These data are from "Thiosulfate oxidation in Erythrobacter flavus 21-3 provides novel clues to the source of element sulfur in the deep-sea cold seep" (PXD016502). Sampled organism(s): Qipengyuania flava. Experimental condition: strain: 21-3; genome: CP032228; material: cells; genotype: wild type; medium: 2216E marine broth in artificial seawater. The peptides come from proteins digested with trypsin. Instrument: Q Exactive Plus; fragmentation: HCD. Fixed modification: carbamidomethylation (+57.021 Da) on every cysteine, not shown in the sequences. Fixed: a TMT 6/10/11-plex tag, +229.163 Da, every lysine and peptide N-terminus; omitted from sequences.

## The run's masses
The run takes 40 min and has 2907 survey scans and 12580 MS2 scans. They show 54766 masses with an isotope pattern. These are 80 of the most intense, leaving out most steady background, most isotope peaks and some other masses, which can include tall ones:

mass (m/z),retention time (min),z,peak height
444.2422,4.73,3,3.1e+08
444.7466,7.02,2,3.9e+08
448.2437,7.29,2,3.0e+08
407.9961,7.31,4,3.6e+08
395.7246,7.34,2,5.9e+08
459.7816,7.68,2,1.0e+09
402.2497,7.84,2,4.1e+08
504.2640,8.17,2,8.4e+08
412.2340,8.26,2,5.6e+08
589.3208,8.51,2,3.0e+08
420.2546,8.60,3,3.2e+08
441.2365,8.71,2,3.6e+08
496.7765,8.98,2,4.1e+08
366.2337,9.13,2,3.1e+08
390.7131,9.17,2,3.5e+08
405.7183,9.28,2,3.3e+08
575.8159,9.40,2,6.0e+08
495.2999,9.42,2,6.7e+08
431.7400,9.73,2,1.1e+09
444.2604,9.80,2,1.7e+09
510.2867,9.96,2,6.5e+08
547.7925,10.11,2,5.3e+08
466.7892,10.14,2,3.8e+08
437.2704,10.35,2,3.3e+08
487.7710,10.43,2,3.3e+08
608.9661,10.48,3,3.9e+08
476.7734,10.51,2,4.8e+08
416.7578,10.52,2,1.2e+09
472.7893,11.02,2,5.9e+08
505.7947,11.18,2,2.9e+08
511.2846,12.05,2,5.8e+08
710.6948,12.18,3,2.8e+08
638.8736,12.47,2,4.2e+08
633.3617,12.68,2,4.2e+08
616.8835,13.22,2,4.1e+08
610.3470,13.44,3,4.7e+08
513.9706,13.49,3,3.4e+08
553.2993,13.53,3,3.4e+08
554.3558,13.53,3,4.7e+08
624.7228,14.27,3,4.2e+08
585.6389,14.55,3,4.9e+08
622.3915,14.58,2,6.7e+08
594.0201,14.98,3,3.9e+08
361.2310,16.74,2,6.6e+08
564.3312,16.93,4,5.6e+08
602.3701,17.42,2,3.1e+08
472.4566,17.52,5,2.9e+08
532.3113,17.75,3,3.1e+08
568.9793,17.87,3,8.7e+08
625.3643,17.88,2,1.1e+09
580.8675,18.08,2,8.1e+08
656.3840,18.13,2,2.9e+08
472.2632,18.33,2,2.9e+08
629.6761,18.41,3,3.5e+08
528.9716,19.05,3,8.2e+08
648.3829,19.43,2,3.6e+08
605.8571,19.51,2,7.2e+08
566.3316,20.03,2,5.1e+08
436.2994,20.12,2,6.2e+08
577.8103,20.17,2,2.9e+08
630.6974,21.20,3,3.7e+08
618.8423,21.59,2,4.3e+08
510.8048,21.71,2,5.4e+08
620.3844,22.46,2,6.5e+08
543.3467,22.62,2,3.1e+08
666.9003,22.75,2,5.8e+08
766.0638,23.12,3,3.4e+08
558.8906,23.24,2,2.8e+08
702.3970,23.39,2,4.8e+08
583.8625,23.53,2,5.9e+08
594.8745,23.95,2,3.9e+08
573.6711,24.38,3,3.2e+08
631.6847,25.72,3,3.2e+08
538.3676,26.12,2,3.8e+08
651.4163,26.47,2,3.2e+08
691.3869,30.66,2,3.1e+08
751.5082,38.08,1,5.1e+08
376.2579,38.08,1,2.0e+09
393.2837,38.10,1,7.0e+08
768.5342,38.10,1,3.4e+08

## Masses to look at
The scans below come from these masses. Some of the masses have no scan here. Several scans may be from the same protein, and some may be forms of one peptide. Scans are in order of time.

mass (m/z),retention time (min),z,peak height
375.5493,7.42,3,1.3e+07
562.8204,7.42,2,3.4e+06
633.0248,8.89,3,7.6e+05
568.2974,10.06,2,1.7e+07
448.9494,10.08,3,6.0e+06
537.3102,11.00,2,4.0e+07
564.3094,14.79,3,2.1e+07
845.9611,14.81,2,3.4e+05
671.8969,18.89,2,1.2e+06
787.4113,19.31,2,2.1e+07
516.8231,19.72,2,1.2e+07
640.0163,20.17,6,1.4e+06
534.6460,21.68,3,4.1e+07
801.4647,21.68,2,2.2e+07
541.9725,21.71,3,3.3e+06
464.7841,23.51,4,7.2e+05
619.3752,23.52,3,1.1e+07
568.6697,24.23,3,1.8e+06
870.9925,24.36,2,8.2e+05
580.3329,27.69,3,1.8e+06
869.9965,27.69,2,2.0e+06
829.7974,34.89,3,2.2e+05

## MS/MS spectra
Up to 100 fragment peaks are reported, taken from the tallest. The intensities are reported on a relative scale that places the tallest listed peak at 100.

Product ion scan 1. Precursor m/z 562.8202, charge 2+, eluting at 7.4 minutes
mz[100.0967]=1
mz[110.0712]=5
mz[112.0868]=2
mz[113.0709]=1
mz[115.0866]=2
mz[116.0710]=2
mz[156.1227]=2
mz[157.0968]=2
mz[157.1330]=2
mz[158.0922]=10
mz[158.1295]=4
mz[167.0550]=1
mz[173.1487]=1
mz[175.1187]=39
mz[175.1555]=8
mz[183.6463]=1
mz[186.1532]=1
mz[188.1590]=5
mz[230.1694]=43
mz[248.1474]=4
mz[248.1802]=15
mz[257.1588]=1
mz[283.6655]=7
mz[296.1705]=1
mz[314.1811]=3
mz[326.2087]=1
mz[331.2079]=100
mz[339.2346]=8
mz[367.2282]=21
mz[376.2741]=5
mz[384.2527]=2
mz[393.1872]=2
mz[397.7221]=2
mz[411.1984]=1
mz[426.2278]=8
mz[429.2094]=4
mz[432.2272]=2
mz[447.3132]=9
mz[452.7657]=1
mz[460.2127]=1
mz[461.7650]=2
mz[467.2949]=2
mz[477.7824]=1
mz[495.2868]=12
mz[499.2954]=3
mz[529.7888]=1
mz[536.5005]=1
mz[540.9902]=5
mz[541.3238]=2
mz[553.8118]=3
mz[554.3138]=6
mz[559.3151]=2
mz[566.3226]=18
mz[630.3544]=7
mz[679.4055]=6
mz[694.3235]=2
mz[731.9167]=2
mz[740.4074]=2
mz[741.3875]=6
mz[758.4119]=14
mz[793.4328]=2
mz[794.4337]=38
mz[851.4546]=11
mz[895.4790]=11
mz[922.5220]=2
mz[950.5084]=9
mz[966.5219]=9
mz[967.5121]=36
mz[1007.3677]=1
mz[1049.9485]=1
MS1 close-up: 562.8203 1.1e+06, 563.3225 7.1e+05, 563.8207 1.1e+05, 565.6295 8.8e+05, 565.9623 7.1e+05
Annotated peaks: 175.1187: y1 +R, 331.2079: y3 +GV, 559.3151: y5 +ID, 630.3544: y6 +A, 758.4119: y7 +Q, 367.2282: b1 +H, 495.2868: b2 +Q, 566.3226: b3 +A, 679.4055: b4 +I, 794.4337: b5 +D, 397.7221: b5++, 851.4546: b6 +G, 426.2278: b6++, 158.0922: y1-NH3, 257.1588: y2-NH3, 314.1811: y3-NH3, 429.2094: y4-NH3, 740.4074: y7-H2O, 741.3875: y7-NH3, 339.2346: a1, 467.2949: a2, 553.8118: parent-H2O++, 157.0968: int GV, 110.0712: H immonium, 112.0868: R-NH3 immonium, 230.1694: tag ion
Putative peptide: HQAIDGVR (prob. 0.99)
Source protein: Chromosome partition protein Smc (smc, A0A5P6NDZ2, Qipengyuania flava)

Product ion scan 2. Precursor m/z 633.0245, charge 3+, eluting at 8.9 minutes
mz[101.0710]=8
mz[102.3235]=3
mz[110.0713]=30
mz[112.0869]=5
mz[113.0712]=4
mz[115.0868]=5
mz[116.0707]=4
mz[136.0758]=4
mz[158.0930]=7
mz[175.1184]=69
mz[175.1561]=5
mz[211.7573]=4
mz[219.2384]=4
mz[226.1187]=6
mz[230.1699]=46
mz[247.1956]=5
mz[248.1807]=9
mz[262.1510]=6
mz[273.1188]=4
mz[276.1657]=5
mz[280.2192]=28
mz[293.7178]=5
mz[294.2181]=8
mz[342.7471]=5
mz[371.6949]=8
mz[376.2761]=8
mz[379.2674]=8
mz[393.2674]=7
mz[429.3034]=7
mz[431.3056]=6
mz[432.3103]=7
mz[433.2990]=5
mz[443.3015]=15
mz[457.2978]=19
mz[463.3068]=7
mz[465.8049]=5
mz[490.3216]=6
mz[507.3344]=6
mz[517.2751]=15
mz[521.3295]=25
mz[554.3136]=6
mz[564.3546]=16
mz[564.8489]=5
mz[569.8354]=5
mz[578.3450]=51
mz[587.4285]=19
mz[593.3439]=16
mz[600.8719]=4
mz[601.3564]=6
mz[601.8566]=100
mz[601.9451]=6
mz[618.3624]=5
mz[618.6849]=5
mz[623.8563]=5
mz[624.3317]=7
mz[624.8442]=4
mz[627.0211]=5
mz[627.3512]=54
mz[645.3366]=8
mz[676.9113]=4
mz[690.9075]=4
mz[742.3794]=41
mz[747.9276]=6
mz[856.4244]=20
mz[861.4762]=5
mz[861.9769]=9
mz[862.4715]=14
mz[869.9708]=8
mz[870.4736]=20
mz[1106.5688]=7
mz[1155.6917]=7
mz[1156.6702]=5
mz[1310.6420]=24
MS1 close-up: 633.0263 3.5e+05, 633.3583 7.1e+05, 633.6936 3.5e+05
Annotated peaks: 175.1184: y1 +R, 517.2751: y5, 645.3366: y6 +Q, 742.3794: y7 +P, 371.6949: y7++, 856.4244: y8 +N, 1310.6420: y12, 587.4285: b1 +K, 294.2181: b1++, 342.7471: b2++ +P, 393.2674: b3++ +T, 457.2978: b4++ +Q, 521.3295: b5++ +Q, 1155.6917: b6 +N, 578.3450: b6++, 690.9075: b8++ +PQ, 747.9276: b10++ +GG, 861.9769: b12++ +ID, 158.0930: y1-NH3, 273.1188: y2-NH3, 569.8354: b6-NH3++, 618.3624: b7-NH3++, 627.0211: parent-H2O+++, 627.3512: parent-NH3+++, 226.1187: int PQ, 101.0710: Q immonium, 112.0869: R-NH3 immonium, 230.1699: tag ion, 862.4715: b12++ isotope
Putative peptide: KPTQQNPQGGIDR (prob. 0.99)
Source protein: Large ribosomal subunit protein uL24 (rplX, A0A222ETP8, Qipengyuania flava)

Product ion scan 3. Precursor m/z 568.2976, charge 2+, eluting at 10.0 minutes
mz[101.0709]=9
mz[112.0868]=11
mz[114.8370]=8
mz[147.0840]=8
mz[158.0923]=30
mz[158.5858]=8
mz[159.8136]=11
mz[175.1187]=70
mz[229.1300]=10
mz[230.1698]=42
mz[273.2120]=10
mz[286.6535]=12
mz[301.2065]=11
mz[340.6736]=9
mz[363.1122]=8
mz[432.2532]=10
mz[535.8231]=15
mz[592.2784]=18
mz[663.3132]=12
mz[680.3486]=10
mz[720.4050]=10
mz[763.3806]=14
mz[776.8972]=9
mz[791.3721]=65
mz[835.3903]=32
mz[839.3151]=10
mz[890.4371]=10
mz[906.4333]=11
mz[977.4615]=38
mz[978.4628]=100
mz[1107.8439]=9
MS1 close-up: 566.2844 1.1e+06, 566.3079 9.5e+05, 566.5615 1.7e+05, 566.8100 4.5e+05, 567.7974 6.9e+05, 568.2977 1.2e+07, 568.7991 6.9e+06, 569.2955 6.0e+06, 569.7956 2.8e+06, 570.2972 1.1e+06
Annotated peaks: 175.1187: y1 +R, 835.3903: y7, 301.2065: b1 +A, 592.2784: b3 +MC, 663.3132: b4 +A, 791.3721: b5 +Q, 890.4371: b6 +V, 158.0923: y1-NH3, 229.1300: y2-NH3, 273.2120: a1, 763.3806: a5, 363.1122: int MCA, 101.0709: Q immonium, 112.0868: R-NH3 immonium, 230.1698: tag ion
Putative peptide: AMCAQVAR (prob. 0.99)
Source protein: Ribonuclease 3 (rnc, A0A5P6NDT9, Qipengyuania flava)

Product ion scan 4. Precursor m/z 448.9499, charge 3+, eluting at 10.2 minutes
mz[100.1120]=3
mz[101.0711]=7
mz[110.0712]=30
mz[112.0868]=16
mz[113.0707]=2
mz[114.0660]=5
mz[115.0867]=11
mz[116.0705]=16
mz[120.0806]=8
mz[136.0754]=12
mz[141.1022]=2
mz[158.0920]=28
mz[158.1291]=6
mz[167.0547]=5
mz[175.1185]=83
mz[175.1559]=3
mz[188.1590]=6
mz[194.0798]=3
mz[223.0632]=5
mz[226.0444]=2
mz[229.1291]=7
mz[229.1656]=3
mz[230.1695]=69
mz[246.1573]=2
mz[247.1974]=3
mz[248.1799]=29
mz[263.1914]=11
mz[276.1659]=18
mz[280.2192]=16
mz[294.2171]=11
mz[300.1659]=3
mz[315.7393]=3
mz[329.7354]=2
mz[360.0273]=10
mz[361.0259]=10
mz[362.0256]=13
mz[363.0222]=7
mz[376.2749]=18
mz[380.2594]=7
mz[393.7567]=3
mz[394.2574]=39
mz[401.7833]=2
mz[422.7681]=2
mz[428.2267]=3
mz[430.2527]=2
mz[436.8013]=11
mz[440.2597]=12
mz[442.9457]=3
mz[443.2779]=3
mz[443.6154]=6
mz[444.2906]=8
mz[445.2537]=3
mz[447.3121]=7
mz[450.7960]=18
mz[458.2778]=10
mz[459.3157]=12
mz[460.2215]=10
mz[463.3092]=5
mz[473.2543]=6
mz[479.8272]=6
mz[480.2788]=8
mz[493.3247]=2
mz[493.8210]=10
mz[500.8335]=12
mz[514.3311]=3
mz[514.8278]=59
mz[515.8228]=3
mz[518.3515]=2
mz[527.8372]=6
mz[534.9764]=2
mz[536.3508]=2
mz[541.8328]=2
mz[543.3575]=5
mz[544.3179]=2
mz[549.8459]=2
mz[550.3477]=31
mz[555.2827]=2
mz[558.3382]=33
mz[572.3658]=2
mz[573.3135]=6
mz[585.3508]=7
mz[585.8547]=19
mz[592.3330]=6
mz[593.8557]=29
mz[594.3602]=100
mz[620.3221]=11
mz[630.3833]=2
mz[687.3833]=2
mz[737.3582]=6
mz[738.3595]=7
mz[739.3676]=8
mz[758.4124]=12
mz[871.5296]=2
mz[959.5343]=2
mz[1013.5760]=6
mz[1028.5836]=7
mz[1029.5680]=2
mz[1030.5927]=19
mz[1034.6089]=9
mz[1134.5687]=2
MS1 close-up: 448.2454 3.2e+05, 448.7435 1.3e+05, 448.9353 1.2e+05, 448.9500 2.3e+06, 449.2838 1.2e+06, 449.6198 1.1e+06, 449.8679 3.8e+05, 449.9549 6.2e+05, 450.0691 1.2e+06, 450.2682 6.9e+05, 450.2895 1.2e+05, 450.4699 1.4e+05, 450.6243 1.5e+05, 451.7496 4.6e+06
Annotated peaks: 175.1185: y1 +R, 246.1573: y2 +A, 445.2537: y4 +QA, 558.3382: y5 +L, 687.3833: y6 +E, 758.4124: y7 +A, 294.2171: b1++ +K, 329.7354: b2++ +A, 394.2574: b3++ +E, 450.7960: b4++ +L, 514.8278: b5++ +Q, 550.3477: b6++ +A, 585.8547: b7++ +A, 158.0920: y1-NH3, 229.1291: y2-NH3, 300.1659: y3-NH3, 428.2267: y4-NH3, 541.8328: b6-NH3++, 442.9457: parent-H2O+++, 443.2779: parent-NH3+++, 101.0711: Q immonium, 112.0868: R-NH3 immonium, 230.1695: tag ion
Putative peptide: KAELQAAR (prob. 0.99)
Source protein: Chromosome partition protein Smc (smc, A0A5P6NDZ2, Qipengyuania flava)

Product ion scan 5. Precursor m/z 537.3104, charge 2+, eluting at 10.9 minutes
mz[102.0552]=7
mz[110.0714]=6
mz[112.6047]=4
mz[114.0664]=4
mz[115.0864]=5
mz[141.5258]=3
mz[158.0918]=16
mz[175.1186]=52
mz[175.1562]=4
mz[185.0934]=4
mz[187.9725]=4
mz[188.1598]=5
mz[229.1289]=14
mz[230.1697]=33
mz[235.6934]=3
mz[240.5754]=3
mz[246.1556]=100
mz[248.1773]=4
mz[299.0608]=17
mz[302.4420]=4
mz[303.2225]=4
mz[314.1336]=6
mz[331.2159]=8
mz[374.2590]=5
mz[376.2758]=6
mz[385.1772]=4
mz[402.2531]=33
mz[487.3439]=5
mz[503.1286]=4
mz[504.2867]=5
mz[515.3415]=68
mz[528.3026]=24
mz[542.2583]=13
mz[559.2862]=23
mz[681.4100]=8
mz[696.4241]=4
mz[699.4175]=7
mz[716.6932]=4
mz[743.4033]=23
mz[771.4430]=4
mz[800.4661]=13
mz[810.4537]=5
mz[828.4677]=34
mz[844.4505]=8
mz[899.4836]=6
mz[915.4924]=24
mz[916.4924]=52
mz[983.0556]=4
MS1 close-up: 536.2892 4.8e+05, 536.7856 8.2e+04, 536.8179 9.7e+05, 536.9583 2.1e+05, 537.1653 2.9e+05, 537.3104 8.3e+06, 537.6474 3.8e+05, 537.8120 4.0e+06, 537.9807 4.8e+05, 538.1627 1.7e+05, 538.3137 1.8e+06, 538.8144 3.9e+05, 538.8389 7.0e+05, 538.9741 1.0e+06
Annotated peaks: 175.1186: y1 +R, 246.1556: y2 +A, 559.2862: y5 +PSE, 743.4033: y7 +AL, 331.2159: b1 +T, 402.2531: b2 +A, 515.3415: b3 +L, 699.4175: b5 +PS, 828.4677: b6 +E, 158.0918: y1-NH3, 229.1289: y2-NH3, 542.2583: y5-NH3, 681.4100: b5-H2O, 810.4537: b6-H2O, 303.2225: a1, 374.2590: a2, 487.3439: a3, 800.4661: a6, 528.3026: parent-H2O++, 185.0934: int PS, 314.1336: int PSE, 102.0552: E immonium, 230.1697: tag ion
Putative peptide: TALPSEAR (prob. 0.99)
Source protein: Ribonuclease 3 (rnc, A0A5P6NDT9, Qipengyuania flava)

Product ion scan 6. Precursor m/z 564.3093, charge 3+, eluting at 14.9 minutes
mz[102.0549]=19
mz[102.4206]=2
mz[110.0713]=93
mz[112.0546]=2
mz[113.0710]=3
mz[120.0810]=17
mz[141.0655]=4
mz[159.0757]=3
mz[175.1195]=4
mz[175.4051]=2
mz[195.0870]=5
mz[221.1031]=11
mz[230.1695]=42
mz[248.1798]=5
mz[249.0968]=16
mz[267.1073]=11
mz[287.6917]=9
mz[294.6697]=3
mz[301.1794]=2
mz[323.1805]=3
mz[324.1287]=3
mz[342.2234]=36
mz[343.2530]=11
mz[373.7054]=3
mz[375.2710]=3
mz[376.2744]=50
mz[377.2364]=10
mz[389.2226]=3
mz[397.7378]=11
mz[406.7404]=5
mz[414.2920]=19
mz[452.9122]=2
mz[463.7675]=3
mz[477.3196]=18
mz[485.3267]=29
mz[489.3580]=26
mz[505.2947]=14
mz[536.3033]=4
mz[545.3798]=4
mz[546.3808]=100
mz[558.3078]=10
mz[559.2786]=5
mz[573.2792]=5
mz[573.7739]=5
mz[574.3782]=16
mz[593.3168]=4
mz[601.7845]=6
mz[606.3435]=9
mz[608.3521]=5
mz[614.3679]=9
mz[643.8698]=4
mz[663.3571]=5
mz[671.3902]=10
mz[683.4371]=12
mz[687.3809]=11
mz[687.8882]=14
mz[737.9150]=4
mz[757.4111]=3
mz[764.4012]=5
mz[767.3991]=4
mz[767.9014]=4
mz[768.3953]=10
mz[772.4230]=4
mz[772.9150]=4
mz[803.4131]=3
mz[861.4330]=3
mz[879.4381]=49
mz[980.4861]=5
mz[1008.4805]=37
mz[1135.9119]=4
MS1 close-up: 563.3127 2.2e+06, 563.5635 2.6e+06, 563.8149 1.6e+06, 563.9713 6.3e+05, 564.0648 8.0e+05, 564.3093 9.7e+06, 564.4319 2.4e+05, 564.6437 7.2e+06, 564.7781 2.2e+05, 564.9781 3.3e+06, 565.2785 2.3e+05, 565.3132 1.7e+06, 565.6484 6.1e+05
Annotated peaks: 376.2744: y1 +K, 489.3580: y2 +L, 546.3808: y3 +G, 683.4371: y4 +H, 342.2234: y4++, 406.7404: y5++ +E, 377.2364: b1 +F, 505.2947: b2 +Q, 606.3435: b3 +T, 663.3571: b4 +G, 879.4381: b6 +TD, 1008.4805: b7 +E, 573.2792: b8++ +H, 601.7845: b9++ +G, 397.7378: y5-H2O++, 861.4330: b6-H2O, 980.4861: a7, 558.3078: parent-H2O+++, 141.0655: int TG-H2O, 159.0757: int TG, 195.0870: int HG, 249.0968: int EH-H2O, 267.1073: int EH, 324.1287: int EHG, 102.0549: E immonium, 110.0713: H immonium, 120.0810: F immonium, 230.1695: tag ion
Putative peptide: FQTGTDEHGLK (prob. 0.99)
Source protein: Methionine--tRNA ligase (metG, A0A3T1CIV1, Qipengyuania flava)

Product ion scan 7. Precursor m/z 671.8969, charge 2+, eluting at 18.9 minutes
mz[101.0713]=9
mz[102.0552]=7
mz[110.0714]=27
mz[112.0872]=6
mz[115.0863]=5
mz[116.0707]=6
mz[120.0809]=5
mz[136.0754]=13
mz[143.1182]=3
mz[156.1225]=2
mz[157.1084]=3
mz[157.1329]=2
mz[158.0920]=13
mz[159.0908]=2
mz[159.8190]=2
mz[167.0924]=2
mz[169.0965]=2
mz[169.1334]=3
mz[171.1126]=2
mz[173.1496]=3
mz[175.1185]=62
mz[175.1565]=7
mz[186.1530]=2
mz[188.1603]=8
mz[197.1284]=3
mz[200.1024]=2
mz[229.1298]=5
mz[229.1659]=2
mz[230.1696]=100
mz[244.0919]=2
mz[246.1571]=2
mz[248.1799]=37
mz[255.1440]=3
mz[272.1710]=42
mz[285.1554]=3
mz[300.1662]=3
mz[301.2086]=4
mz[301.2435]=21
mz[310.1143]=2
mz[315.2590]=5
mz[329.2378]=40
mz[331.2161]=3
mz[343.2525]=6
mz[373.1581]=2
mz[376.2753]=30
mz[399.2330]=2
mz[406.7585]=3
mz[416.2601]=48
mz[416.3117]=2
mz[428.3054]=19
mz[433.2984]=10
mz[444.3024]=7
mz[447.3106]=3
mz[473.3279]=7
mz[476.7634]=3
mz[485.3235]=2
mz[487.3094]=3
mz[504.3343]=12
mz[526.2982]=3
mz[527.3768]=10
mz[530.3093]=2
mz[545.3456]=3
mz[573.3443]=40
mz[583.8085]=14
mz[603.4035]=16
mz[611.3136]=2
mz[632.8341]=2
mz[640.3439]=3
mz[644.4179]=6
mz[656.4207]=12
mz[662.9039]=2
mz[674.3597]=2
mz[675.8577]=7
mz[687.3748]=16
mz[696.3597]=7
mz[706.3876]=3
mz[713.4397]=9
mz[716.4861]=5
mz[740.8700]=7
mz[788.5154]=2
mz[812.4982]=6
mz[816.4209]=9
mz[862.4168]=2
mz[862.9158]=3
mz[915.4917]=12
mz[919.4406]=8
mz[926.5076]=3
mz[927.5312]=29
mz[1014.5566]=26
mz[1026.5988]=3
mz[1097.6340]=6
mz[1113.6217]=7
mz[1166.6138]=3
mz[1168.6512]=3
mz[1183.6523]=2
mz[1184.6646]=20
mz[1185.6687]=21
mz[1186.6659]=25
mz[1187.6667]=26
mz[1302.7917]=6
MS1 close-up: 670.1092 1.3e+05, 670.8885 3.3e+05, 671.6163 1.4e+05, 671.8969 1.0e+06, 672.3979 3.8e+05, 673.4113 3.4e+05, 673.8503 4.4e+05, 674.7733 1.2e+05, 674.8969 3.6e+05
Annotated peaks: 175.1185: y1 +R, 246.1571: y2 +A, 416.2601: y4 +VA, 687.3748: y7 +GVN[+0.9840], 816.4209: y8 +E, 915.4917: y9 +V, 1014.5566: y10 +V, 329.2378: b1 +V, 428.3054: b2 +V, 527.3768: b3 +V, 656.4207: b4 +E, 713.4397: b5 +G, 812.4982: b6 +V, 927.5312: b7 +N[+0.9840], 1026.5988: b8 +V, 1097.6340: b9 +A, 157.1084: y1-H2O, 158.0920: y1-NH3, 229.1298: y2-NH3, 300.1662: y3-NH3, 399.2330: y4-NH3, 301.2435: a1, 102.0552: E immonium, 112.0872: R-NH3 immonium, 230.1696: tag ion
Putative peptide: VVVEGVN[+0.9840]VAAR (prob. 0.99)
Source protein: Large ribosomal subunit protein uL24 (rplX, A0A222ETP8, Qipengyuania flava)

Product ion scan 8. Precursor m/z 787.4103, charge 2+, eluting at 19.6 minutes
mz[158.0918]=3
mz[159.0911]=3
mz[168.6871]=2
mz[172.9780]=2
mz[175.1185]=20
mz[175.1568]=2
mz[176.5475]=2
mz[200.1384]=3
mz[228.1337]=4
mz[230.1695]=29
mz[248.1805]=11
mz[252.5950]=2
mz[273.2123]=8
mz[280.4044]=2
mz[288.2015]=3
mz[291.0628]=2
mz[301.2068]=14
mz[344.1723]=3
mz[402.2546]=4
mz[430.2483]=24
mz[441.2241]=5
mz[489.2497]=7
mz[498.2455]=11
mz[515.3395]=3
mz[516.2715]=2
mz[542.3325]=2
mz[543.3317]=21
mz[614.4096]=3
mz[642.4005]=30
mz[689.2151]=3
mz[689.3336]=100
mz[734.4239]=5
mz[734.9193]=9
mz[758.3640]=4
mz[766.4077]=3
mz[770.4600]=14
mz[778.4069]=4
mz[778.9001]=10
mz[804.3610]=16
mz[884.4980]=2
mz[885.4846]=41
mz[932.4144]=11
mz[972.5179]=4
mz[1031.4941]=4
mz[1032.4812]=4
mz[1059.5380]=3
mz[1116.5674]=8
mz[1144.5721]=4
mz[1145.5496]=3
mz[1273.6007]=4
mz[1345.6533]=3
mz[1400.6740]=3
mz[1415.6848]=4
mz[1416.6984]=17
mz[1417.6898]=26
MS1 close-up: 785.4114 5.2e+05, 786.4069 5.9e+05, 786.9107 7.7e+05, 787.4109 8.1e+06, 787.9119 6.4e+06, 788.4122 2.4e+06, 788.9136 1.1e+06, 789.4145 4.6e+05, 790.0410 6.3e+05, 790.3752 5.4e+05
Annotated peaks: none made
Putative peptide: unidentified

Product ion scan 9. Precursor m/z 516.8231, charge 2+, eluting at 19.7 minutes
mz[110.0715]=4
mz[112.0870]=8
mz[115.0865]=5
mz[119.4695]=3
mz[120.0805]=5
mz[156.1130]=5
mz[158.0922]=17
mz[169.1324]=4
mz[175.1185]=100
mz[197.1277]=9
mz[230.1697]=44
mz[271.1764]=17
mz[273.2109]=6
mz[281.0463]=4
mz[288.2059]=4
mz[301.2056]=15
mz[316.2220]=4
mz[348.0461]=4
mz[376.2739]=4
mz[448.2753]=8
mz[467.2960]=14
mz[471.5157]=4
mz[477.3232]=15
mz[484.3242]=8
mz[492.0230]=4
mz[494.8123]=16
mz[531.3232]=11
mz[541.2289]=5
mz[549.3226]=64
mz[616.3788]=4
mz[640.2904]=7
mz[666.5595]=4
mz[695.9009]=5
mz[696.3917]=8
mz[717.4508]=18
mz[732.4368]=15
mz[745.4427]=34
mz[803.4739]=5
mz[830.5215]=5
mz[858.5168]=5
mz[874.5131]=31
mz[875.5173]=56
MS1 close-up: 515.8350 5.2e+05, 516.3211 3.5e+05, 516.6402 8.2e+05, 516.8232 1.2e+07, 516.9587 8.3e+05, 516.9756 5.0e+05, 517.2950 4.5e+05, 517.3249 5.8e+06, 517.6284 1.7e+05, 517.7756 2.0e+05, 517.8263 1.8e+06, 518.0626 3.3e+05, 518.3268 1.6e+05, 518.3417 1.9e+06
Annotated peaks: 175.1185: y1 +R, 288.2059: y2 +L, 484.3242: y4 +PV, 732.4368: y6 +FT, 301.2056: b1 +A, 448.2753: b2 +F, 549.3226: b3 +T, 745.4427: b5 +PV, 858.5168: b6 +L, 158.0922: y1-NH3, 271.1764: y2-NH3, 467.2960: y4-NH3, 273.2109: a1, 717.4508: a5, 169.1324: int PV-CO, 197.1277: int PV, 112.0870: R-NH3 immonium, 120.0805: F immonium, 230.1697: tag ion
Putative peptide: AFTPVLR (prob. 0.98)
Source protein: FAD-binding oxidoreductase (D0Y83_13140, A0A5P6NFI7, Qipengyuania flava)

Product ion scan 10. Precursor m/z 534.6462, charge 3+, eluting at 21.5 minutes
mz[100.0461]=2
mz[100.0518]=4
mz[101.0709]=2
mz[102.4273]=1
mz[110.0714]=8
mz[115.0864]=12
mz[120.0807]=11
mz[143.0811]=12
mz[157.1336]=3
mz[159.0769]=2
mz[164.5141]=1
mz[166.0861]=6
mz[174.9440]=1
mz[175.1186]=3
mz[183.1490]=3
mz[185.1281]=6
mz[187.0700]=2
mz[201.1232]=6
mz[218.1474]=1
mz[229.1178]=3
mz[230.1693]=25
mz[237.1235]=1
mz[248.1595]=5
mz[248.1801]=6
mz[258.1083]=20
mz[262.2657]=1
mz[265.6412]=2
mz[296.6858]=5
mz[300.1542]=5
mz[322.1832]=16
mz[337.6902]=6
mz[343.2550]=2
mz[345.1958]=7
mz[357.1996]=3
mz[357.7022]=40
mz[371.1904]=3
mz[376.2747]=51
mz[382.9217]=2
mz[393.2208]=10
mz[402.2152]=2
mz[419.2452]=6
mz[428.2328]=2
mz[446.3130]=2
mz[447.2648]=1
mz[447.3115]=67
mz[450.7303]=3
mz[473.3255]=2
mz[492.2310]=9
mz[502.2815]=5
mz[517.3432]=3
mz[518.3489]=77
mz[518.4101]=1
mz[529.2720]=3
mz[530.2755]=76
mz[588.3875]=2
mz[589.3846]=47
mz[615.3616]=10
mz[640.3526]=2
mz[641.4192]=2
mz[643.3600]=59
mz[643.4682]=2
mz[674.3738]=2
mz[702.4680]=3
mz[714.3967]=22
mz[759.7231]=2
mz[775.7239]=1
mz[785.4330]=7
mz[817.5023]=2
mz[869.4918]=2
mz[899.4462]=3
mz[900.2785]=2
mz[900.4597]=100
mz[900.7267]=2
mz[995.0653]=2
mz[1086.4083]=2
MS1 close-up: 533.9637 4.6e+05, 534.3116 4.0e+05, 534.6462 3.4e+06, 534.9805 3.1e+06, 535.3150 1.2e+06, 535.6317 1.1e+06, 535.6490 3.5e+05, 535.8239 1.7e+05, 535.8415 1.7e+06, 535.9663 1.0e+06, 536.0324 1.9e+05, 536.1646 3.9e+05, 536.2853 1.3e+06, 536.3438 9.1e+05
Annotated peaks: 376.2747: y1 +K, 447.3115: y2 +A, 518.3489: y3 +A, 589.3846: y4 +A, 702.4680: y5 +L, 817.5023: y6 +D, 345.1958: b1 +D, 402.2152: b2 +G, 530.2755: b3 +Q, 643.3600: b4 +I, 714.3967: b5 +A, 785.4330: b6 +A, 900.4597: b7 +D, 502.2815: a3, 615.3616: a4, 115.0864: int AA-CO, 143.0811: int AA, 157.1336: int IA-CO, 159.0769: int AD-CO, 185.1281: int IA, 187.0700: int AD, 201.1232: int DL-CO, 229.1178: int DL, 258.1083: int AAD, 300.1542: int ADL, 371.1904: int IAAD, 101.0709: Q immonium, 230.1693: tag ion
Putative peptide: DGQIAADLAAAK (prob. 0.99)
Source protein: ATP synthase subunit b (atpF2, A0A222EV95, Qipengyuania flava)

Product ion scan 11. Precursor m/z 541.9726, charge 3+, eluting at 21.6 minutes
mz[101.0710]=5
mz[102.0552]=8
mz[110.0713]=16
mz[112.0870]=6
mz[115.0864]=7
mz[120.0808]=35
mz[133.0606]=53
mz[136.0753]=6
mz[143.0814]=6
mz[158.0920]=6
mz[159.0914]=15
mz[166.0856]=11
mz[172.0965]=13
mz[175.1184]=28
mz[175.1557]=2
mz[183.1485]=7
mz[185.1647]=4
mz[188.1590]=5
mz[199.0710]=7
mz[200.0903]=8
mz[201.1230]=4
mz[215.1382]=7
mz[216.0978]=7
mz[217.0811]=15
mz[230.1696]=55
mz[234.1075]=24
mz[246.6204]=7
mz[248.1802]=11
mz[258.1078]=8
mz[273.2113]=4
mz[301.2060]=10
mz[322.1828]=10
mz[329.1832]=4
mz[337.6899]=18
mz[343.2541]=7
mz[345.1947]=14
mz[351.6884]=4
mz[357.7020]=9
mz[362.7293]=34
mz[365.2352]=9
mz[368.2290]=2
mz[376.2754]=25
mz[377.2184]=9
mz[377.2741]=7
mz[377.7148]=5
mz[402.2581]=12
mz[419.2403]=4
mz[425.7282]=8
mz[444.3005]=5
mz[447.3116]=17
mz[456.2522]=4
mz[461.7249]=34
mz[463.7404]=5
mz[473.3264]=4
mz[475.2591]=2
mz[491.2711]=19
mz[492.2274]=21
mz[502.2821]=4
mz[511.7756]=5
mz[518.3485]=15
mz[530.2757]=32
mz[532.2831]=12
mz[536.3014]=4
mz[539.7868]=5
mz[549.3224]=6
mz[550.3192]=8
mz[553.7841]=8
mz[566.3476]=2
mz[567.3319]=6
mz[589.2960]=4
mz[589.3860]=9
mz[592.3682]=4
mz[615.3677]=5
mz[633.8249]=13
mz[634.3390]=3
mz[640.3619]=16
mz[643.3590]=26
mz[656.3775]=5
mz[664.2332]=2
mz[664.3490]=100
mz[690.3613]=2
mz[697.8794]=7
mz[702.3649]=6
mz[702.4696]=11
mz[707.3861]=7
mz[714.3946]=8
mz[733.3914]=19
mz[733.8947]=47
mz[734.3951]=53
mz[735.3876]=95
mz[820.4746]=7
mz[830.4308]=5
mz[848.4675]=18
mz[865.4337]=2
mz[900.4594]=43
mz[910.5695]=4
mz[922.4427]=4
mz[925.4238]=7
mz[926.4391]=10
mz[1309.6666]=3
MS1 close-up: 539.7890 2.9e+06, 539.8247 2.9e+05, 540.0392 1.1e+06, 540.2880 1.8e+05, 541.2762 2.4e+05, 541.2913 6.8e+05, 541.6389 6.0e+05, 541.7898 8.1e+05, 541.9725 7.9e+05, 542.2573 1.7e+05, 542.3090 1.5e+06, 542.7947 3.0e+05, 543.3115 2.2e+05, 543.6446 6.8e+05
Against scan 10, the neutral mass is about 21.98 Da heavier. Shared peaks include scan 10's b3, b4, b5, y1, y2, y3, y4 and y5. Shifted by that mass: that scan's b7 to 922.4427.
Annotated peaks: 376.2754: y1 +K, 447.3116: y2 +A, 518.3485: y3 +A, 589.3860: y4 +A, 702.4696: y5 +L, 640.3619: y11++, 345.1947: b1 +D, 530.2757: b3 +GQ, 643.3590: b4 +I, 714.3946: b5 +A, 922.4427: b7 +AD[+21.9819], 502.2821: a3, 615.3677: a4, 536.3014: parent-NH3+++, 101.0710: Q immonium, 230.1696: tag ion
Putative peptide: DGQIAADLAAAK and a sodium ion in place of a proton (+21.982 Da), position not fixed by the fragments (prob. 0.90)
Source protein: ATP synthase subunit b (atpF2, A0A222EV95, Qipengyuania flava)

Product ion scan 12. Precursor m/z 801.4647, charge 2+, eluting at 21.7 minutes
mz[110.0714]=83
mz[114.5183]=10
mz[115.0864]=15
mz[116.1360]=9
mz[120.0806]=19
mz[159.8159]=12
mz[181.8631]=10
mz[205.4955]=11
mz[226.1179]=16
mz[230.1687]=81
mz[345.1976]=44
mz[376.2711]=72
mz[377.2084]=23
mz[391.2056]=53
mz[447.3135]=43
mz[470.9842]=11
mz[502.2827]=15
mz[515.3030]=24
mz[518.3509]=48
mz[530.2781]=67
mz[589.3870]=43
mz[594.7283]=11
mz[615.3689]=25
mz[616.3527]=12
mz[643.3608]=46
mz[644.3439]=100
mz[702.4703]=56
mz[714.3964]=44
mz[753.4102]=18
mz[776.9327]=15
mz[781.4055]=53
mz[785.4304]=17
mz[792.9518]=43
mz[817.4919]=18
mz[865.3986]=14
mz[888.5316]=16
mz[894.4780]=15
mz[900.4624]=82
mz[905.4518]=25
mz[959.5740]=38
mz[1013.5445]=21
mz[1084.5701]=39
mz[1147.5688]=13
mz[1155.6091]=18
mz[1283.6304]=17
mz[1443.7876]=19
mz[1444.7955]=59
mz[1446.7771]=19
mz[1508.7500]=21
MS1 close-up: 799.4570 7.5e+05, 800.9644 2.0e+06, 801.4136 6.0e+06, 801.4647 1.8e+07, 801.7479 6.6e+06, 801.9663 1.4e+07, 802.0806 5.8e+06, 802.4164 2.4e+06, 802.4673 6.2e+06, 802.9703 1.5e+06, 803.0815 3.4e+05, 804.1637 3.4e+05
The same neutral mass as scan 10, in a different charge state and at about the same time. Shared peaks include scan 10's b6, b7, y1, y2, y3, y4, y5 and y6.
Annotated peaks: 376.2711: y1 +K, 447.3135: y2 +A, 518.3509: y3 +A, 589.3870: y4 +A, 702.4703: y5 +L, 817.4919: y6 +D, 888.5316: y7 +A, 959.5740: y8 +A, 345.1976: b1 +D, 530.2781: b3 +GQ, 643.3608: b4 +I, 714.3964: b5 +A, 785.4304: b6 +A, 900.4624: b7 +D, 1013.5445: b8 +L, 1084.5701: b9 +A, 1155.6091: b10 +A, 502.2827: a3, 615.3689: a4, 792.9518: parent-NH3++, 230.1687: tag ion
Putative peptide: DGQIAADLAAAK (prob. 0.99)
Source protein: ATP synthase subunit b (atpF2, A0A222EV95, Qipengyuania flava)

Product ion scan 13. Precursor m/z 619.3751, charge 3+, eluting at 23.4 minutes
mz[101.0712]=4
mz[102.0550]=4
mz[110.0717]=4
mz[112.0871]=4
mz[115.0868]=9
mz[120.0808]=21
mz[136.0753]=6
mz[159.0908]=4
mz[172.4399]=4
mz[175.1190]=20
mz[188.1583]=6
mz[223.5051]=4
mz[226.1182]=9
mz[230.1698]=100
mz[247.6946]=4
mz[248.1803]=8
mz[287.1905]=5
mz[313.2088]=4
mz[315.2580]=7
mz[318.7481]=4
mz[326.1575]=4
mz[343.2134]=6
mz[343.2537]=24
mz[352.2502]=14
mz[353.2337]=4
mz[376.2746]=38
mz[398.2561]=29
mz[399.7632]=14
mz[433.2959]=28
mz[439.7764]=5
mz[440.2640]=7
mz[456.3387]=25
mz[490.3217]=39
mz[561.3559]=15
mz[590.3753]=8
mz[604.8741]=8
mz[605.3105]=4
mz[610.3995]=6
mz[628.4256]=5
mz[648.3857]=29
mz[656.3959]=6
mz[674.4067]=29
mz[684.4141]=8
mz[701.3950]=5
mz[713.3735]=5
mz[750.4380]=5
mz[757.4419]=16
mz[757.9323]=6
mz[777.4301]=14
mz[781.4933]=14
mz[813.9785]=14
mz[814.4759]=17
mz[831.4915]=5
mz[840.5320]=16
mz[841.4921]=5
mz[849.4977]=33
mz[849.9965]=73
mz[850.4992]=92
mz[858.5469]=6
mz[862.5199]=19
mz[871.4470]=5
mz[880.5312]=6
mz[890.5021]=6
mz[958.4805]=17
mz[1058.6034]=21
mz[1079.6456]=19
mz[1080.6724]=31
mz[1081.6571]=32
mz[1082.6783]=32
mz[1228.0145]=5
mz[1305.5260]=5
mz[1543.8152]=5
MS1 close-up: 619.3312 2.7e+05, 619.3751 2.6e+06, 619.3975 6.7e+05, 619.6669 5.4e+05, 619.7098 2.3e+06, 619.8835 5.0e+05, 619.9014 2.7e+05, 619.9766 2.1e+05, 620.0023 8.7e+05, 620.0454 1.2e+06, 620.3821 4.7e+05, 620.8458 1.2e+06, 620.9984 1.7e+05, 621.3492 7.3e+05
Annotated peaks: 376.2746: y1 +K, 433.2959: y2 +G, 561.3559: y4 +GA, 648.3857: y5 +S, 777.4301: y6 +E, 1058.6034: y9 +PAL, 757.4419: y12++ +LWR, 343.2537: b1 +L, 456.3387: b2 +L, 399.7632: b4++ +WR, 604.8741: b8++, 781.4933: b4-NH3, 439.7764: b5-NH3++, 315.2580: a1, 102.0550: E immonium, 112.0871: R-NH3 immonium, 159.0908: W immonium, 230.1698: tag ion
Putative peptide: LLWRPALESGAGK (prob. 0.98)
Source protein: Ribonuclease 3 (rnc, A0A5P6NDT9, Qipengyuania flava)
Likely co-fragmented peptide: LFPSPQSGTCLPARP, charge 3, m/z 619.67; its peaks: 440.2640: y4, 490.3217: b2, 674.4067: b4, 713.3735: y6, 871.4470: y8, 958.4805: y9

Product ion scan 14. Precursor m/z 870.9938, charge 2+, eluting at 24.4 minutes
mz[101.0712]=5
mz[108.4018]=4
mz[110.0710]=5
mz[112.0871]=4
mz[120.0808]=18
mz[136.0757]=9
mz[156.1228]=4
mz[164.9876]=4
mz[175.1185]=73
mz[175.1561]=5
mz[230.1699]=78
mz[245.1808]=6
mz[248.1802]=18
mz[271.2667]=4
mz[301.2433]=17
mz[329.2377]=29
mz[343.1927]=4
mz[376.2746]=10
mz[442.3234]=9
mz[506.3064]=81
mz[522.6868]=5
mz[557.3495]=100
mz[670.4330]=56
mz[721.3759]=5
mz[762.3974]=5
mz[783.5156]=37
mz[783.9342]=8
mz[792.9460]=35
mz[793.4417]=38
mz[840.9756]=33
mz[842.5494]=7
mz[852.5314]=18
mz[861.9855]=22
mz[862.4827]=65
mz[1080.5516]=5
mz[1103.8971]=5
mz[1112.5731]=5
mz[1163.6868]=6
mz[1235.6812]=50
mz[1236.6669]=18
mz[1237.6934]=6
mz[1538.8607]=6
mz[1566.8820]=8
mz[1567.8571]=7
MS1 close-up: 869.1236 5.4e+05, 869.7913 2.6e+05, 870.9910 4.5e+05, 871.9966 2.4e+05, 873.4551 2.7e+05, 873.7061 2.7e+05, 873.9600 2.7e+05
Annotated peaks: none made
Putative peptide: no confident match

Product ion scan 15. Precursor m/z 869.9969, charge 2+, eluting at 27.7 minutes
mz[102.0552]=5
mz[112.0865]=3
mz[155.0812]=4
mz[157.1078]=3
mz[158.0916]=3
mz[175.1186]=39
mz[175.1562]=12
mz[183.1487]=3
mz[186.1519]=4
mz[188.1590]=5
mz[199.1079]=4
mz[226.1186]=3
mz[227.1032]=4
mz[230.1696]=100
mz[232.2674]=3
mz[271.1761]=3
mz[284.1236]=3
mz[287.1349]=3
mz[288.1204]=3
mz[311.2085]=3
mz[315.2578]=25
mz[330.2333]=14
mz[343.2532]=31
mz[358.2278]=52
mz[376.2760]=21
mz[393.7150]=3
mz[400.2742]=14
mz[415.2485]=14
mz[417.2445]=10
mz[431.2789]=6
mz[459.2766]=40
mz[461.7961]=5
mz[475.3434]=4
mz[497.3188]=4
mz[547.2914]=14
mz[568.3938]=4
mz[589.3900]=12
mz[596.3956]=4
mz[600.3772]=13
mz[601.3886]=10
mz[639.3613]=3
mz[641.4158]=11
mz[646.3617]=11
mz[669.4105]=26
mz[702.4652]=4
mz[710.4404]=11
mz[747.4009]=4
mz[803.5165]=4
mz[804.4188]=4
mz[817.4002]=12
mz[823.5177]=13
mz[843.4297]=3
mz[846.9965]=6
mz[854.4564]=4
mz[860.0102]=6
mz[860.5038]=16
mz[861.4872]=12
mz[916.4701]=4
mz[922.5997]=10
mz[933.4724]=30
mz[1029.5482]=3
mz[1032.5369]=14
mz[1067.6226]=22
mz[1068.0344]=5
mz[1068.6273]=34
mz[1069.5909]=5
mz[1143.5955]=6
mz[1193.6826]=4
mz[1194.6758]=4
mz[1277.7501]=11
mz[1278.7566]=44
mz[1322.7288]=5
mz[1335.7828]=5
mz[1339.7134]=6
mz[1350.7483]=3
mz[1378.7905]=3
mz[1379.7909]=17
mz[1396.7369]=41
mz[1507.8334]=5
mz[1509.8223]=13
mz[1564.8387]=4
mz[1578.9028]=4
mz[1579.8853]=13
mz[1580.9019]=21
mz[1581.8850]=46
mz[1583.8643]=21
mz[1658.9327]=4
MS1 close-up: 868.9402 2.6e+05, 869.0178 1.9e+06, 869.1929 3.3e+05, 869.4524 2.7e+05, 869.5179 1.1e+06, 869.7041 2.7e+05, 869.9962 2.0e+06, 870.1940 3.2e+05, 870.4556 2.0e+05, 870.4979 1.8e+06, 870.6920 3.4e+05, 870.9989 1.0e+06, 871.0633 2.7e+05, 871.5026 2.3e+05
Annotated peaks: 175.1186: y1 +R, 417.2445: y3 +LE, 817.4002: y7, 916.4701: y8 +V, 1029.5482: y9 +L, 1143.5955: y10 +N, 1339.7134: y12 +PV, 1396.7369: y13 +G, 343.2532: b1 +I, 400.2742: b2 +G, 596.3956: b4 +PV, 710.4404: b5 +N, 823.5177: b6 +L, 922.5997: b7 +V, 157.1078: y1-H2O, 158.0916: y1-NH3, 287.1349: y2-NH3, 315.2578: a1, 861.4872: parent-NH3++, 102.0552: E immonium, 112.0865: R-NH3 immonium, 230.1696: tag ion
Putative peptide: IGPVNLVAAEELER (prob. 0.99)
Source protein: Chromosome partition protein Smc (smc, A0A5P6NDZ2, Qipengyuania flava)

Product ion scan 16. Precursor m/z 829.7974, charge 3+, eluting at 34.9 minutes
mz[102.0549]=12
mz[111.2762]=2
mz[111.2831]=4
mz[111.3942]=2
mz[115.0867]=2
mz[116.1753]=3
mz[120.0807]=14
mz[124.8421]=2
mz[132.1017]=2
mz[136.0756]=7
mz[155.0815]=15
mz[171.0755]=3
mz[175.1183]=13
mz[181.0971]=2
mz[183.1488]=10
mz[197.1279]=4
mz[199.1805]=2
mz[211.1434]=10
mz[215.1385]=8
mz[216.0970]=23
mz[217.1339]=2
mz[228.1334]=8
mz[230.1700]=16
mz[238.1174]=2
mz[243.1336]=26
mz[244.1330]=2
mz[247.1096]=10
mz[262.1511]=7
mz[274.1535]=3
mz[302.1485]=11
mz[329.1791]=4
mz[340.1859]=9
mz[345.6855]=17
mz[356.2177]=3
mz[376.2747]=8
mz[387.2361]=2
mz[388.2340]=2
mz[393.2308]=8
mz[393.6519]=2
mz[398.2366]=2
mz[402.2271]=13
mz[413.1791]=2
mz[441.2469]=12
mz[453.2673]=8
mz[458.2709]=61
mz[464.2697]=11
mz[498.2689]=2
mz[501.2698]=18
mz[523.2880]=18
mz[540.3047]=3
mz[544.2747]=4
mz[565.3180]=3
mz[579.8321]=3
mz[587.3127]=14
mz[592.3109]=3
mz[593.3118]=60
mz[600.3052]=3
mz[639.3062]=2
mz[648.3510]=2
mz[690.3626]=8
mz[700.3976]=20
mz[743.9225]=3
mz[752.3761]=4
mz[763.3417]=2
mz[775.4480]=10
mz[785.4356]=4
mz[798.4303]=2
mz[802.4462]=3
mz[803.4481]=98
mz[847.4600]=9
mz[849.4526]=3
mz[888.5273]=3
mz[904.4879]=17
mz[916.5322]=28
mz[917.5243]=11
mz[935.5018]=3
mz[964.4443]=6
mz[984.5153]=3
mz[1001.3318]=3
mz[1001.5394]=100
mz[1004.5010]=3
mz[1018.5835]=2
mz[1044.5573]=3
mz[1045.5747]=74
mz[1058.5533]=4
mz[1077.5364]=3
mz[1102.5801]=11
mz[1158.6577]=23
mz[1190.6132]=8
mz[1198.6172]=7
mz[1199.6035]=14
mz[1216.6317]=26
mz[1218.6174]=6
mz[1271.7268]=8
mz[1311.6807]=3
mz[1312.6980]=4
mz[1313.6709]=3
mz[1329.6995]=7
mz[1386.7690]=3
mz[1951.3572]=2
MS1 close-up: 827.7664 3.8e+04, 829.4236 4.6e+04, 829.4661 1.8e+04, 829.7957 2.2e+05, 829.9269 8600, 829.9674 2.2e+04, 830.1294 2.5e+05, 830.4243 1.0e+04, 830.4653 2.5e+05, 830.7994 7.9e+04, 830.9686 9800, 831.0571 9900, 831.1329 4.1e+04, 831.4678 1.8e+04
Annotated peaks: 175.1183: y1 +R, 262.1511: y2 +S, 458.2709: y4 +PV, 587.3127: y5 +E, 700.3976: y6 +L, 847.4600: y7 +F, 904.4879: y8 +G, 1001.5394: y9 +P, 501.2698: y9++, 1102.5801: y10 +T, 1216.6317: y11 +N, 393.2308: b1 +Y, 464.2697: b2 +A, 593.3118: b3 +E, 690.3626: b4 +P, 803.4481: b5 +L, 916.5322: b6 +L, 1045.5747: b7 +E, 1158.6577: b8 +L, 441.2469: y4-NH3, 984.5153: y9-NH3, 1198.6172: y11-H2O, 1199.6035: y11-NH3, 600.3052: y11-NH3++, 1312.6980: y12-NH3, 785.4356: b5-H2O, 565.3180: a3, 775.4480: a5, 155.0815: int PG, 183.1488: int PL-CO, 197.1279: int PV, 211.1434: int PL, 215.1385: int LE-CO, 216.0970: int NT, 228.1334: int LN, 243.1336: int LE, 302.1485: int PGF, 329.1791: int LNT, 340.1859: int EPL, 356.2177: int LLE, 453.2673: int EPLL, 544.2747: int PGFLE, 102.0549: E immonium, 120.0807: F immonium, 136.0756: Y immonium, 230.1700: tag ion
Putative peptide: YAEPLLELLNTPGFLEPVSR (prob. 0.99)
Source protein: Methionine--tRNA ligase (metG, A0A3T1CIV1, Qipengyuania flava)

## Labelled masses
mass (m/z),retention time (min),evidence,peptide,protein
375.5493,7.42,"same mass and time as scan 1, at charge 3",HQAIDGVR,smc
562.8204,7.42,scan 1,HQAIDGVR,smc
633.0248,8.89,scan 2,KPTQQNPQGGIDR,rplX
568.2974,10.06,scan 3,AMCAQVAR,rnc
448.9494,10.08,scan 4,KAELQAAR,smc
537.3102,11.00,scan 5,TALPSEAR,rnc
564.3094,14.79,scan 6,FQTGTDEHGLK,metG
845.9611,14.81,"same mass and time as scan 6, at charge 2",FQTGTDEHGLK,metG
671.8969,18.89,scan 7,VVVEGVN[+0.9840]VAAR,rplX
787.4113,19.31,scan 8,unlabelled,-
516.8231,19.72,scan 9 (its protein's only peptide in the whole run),AFTPVLR,FAD-binding oxidoreductase (A0A5P6NFI7) (rests on one peptide)
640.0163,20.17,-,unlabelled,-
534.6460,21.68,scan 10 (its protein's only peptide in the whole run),DGQIAADLAAAK,atpF2 (rests on one peptide)
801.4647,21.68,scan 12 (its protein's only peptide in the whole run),DGQIAADLAAAK,atpF2 (rests on one peptide)
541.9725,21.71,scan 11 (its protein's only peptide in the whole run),DGQIAADLAAAK with a sodium ion in place of a proton (+21.982 Da) (unlocalised),atpF2 (rests on one peptide)
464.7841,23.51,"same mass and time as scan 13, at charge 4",LLWRPALESGAGK,rnc
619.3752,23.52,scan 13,LLWRPALESGAGK,rnc
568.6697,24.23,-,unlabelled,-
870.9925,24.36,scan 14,unlabelled,-
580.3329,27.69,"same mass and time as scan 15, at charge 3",IGPVNLVAAEELER,smc
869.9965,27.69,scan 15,IGPVNLVAAEELER,smc
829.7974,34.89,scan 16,YAEPLLELLNTPGFLEPVSR,metG

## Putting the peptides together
- Scans 1, 4 and 15: 3 peptides of Chromosome partition protein Smc (smc, A0A5P6NDZ2, Qipengyuania flava). These scans cover residues 457-464, 506-513 and 933-946 of its 1140 residues.
- Scans 2 and 7: 2 peptides of Large ribosomal subunit protein uL24 (rplX, A0A222ETP8, Qipengyuania flava). These scans cover residues 36-46 and 49-61 of its 106 residues.
- Scans 3, 5 and 13: 3 peptides of Ribonuclease 3 (rnc, A0A5P6NDT9, Qipengyuania flava). These scans cover residues 2-9, 81-88 and 140-152 of its 223 residues.
- Scans 6 and 16: 2 peptides of Methionine--tRNA ligase (metG, A0A3T1CIV1, Qipengyuania flava). These scans cover residues 45-55 and 170-189 of its 519 residues.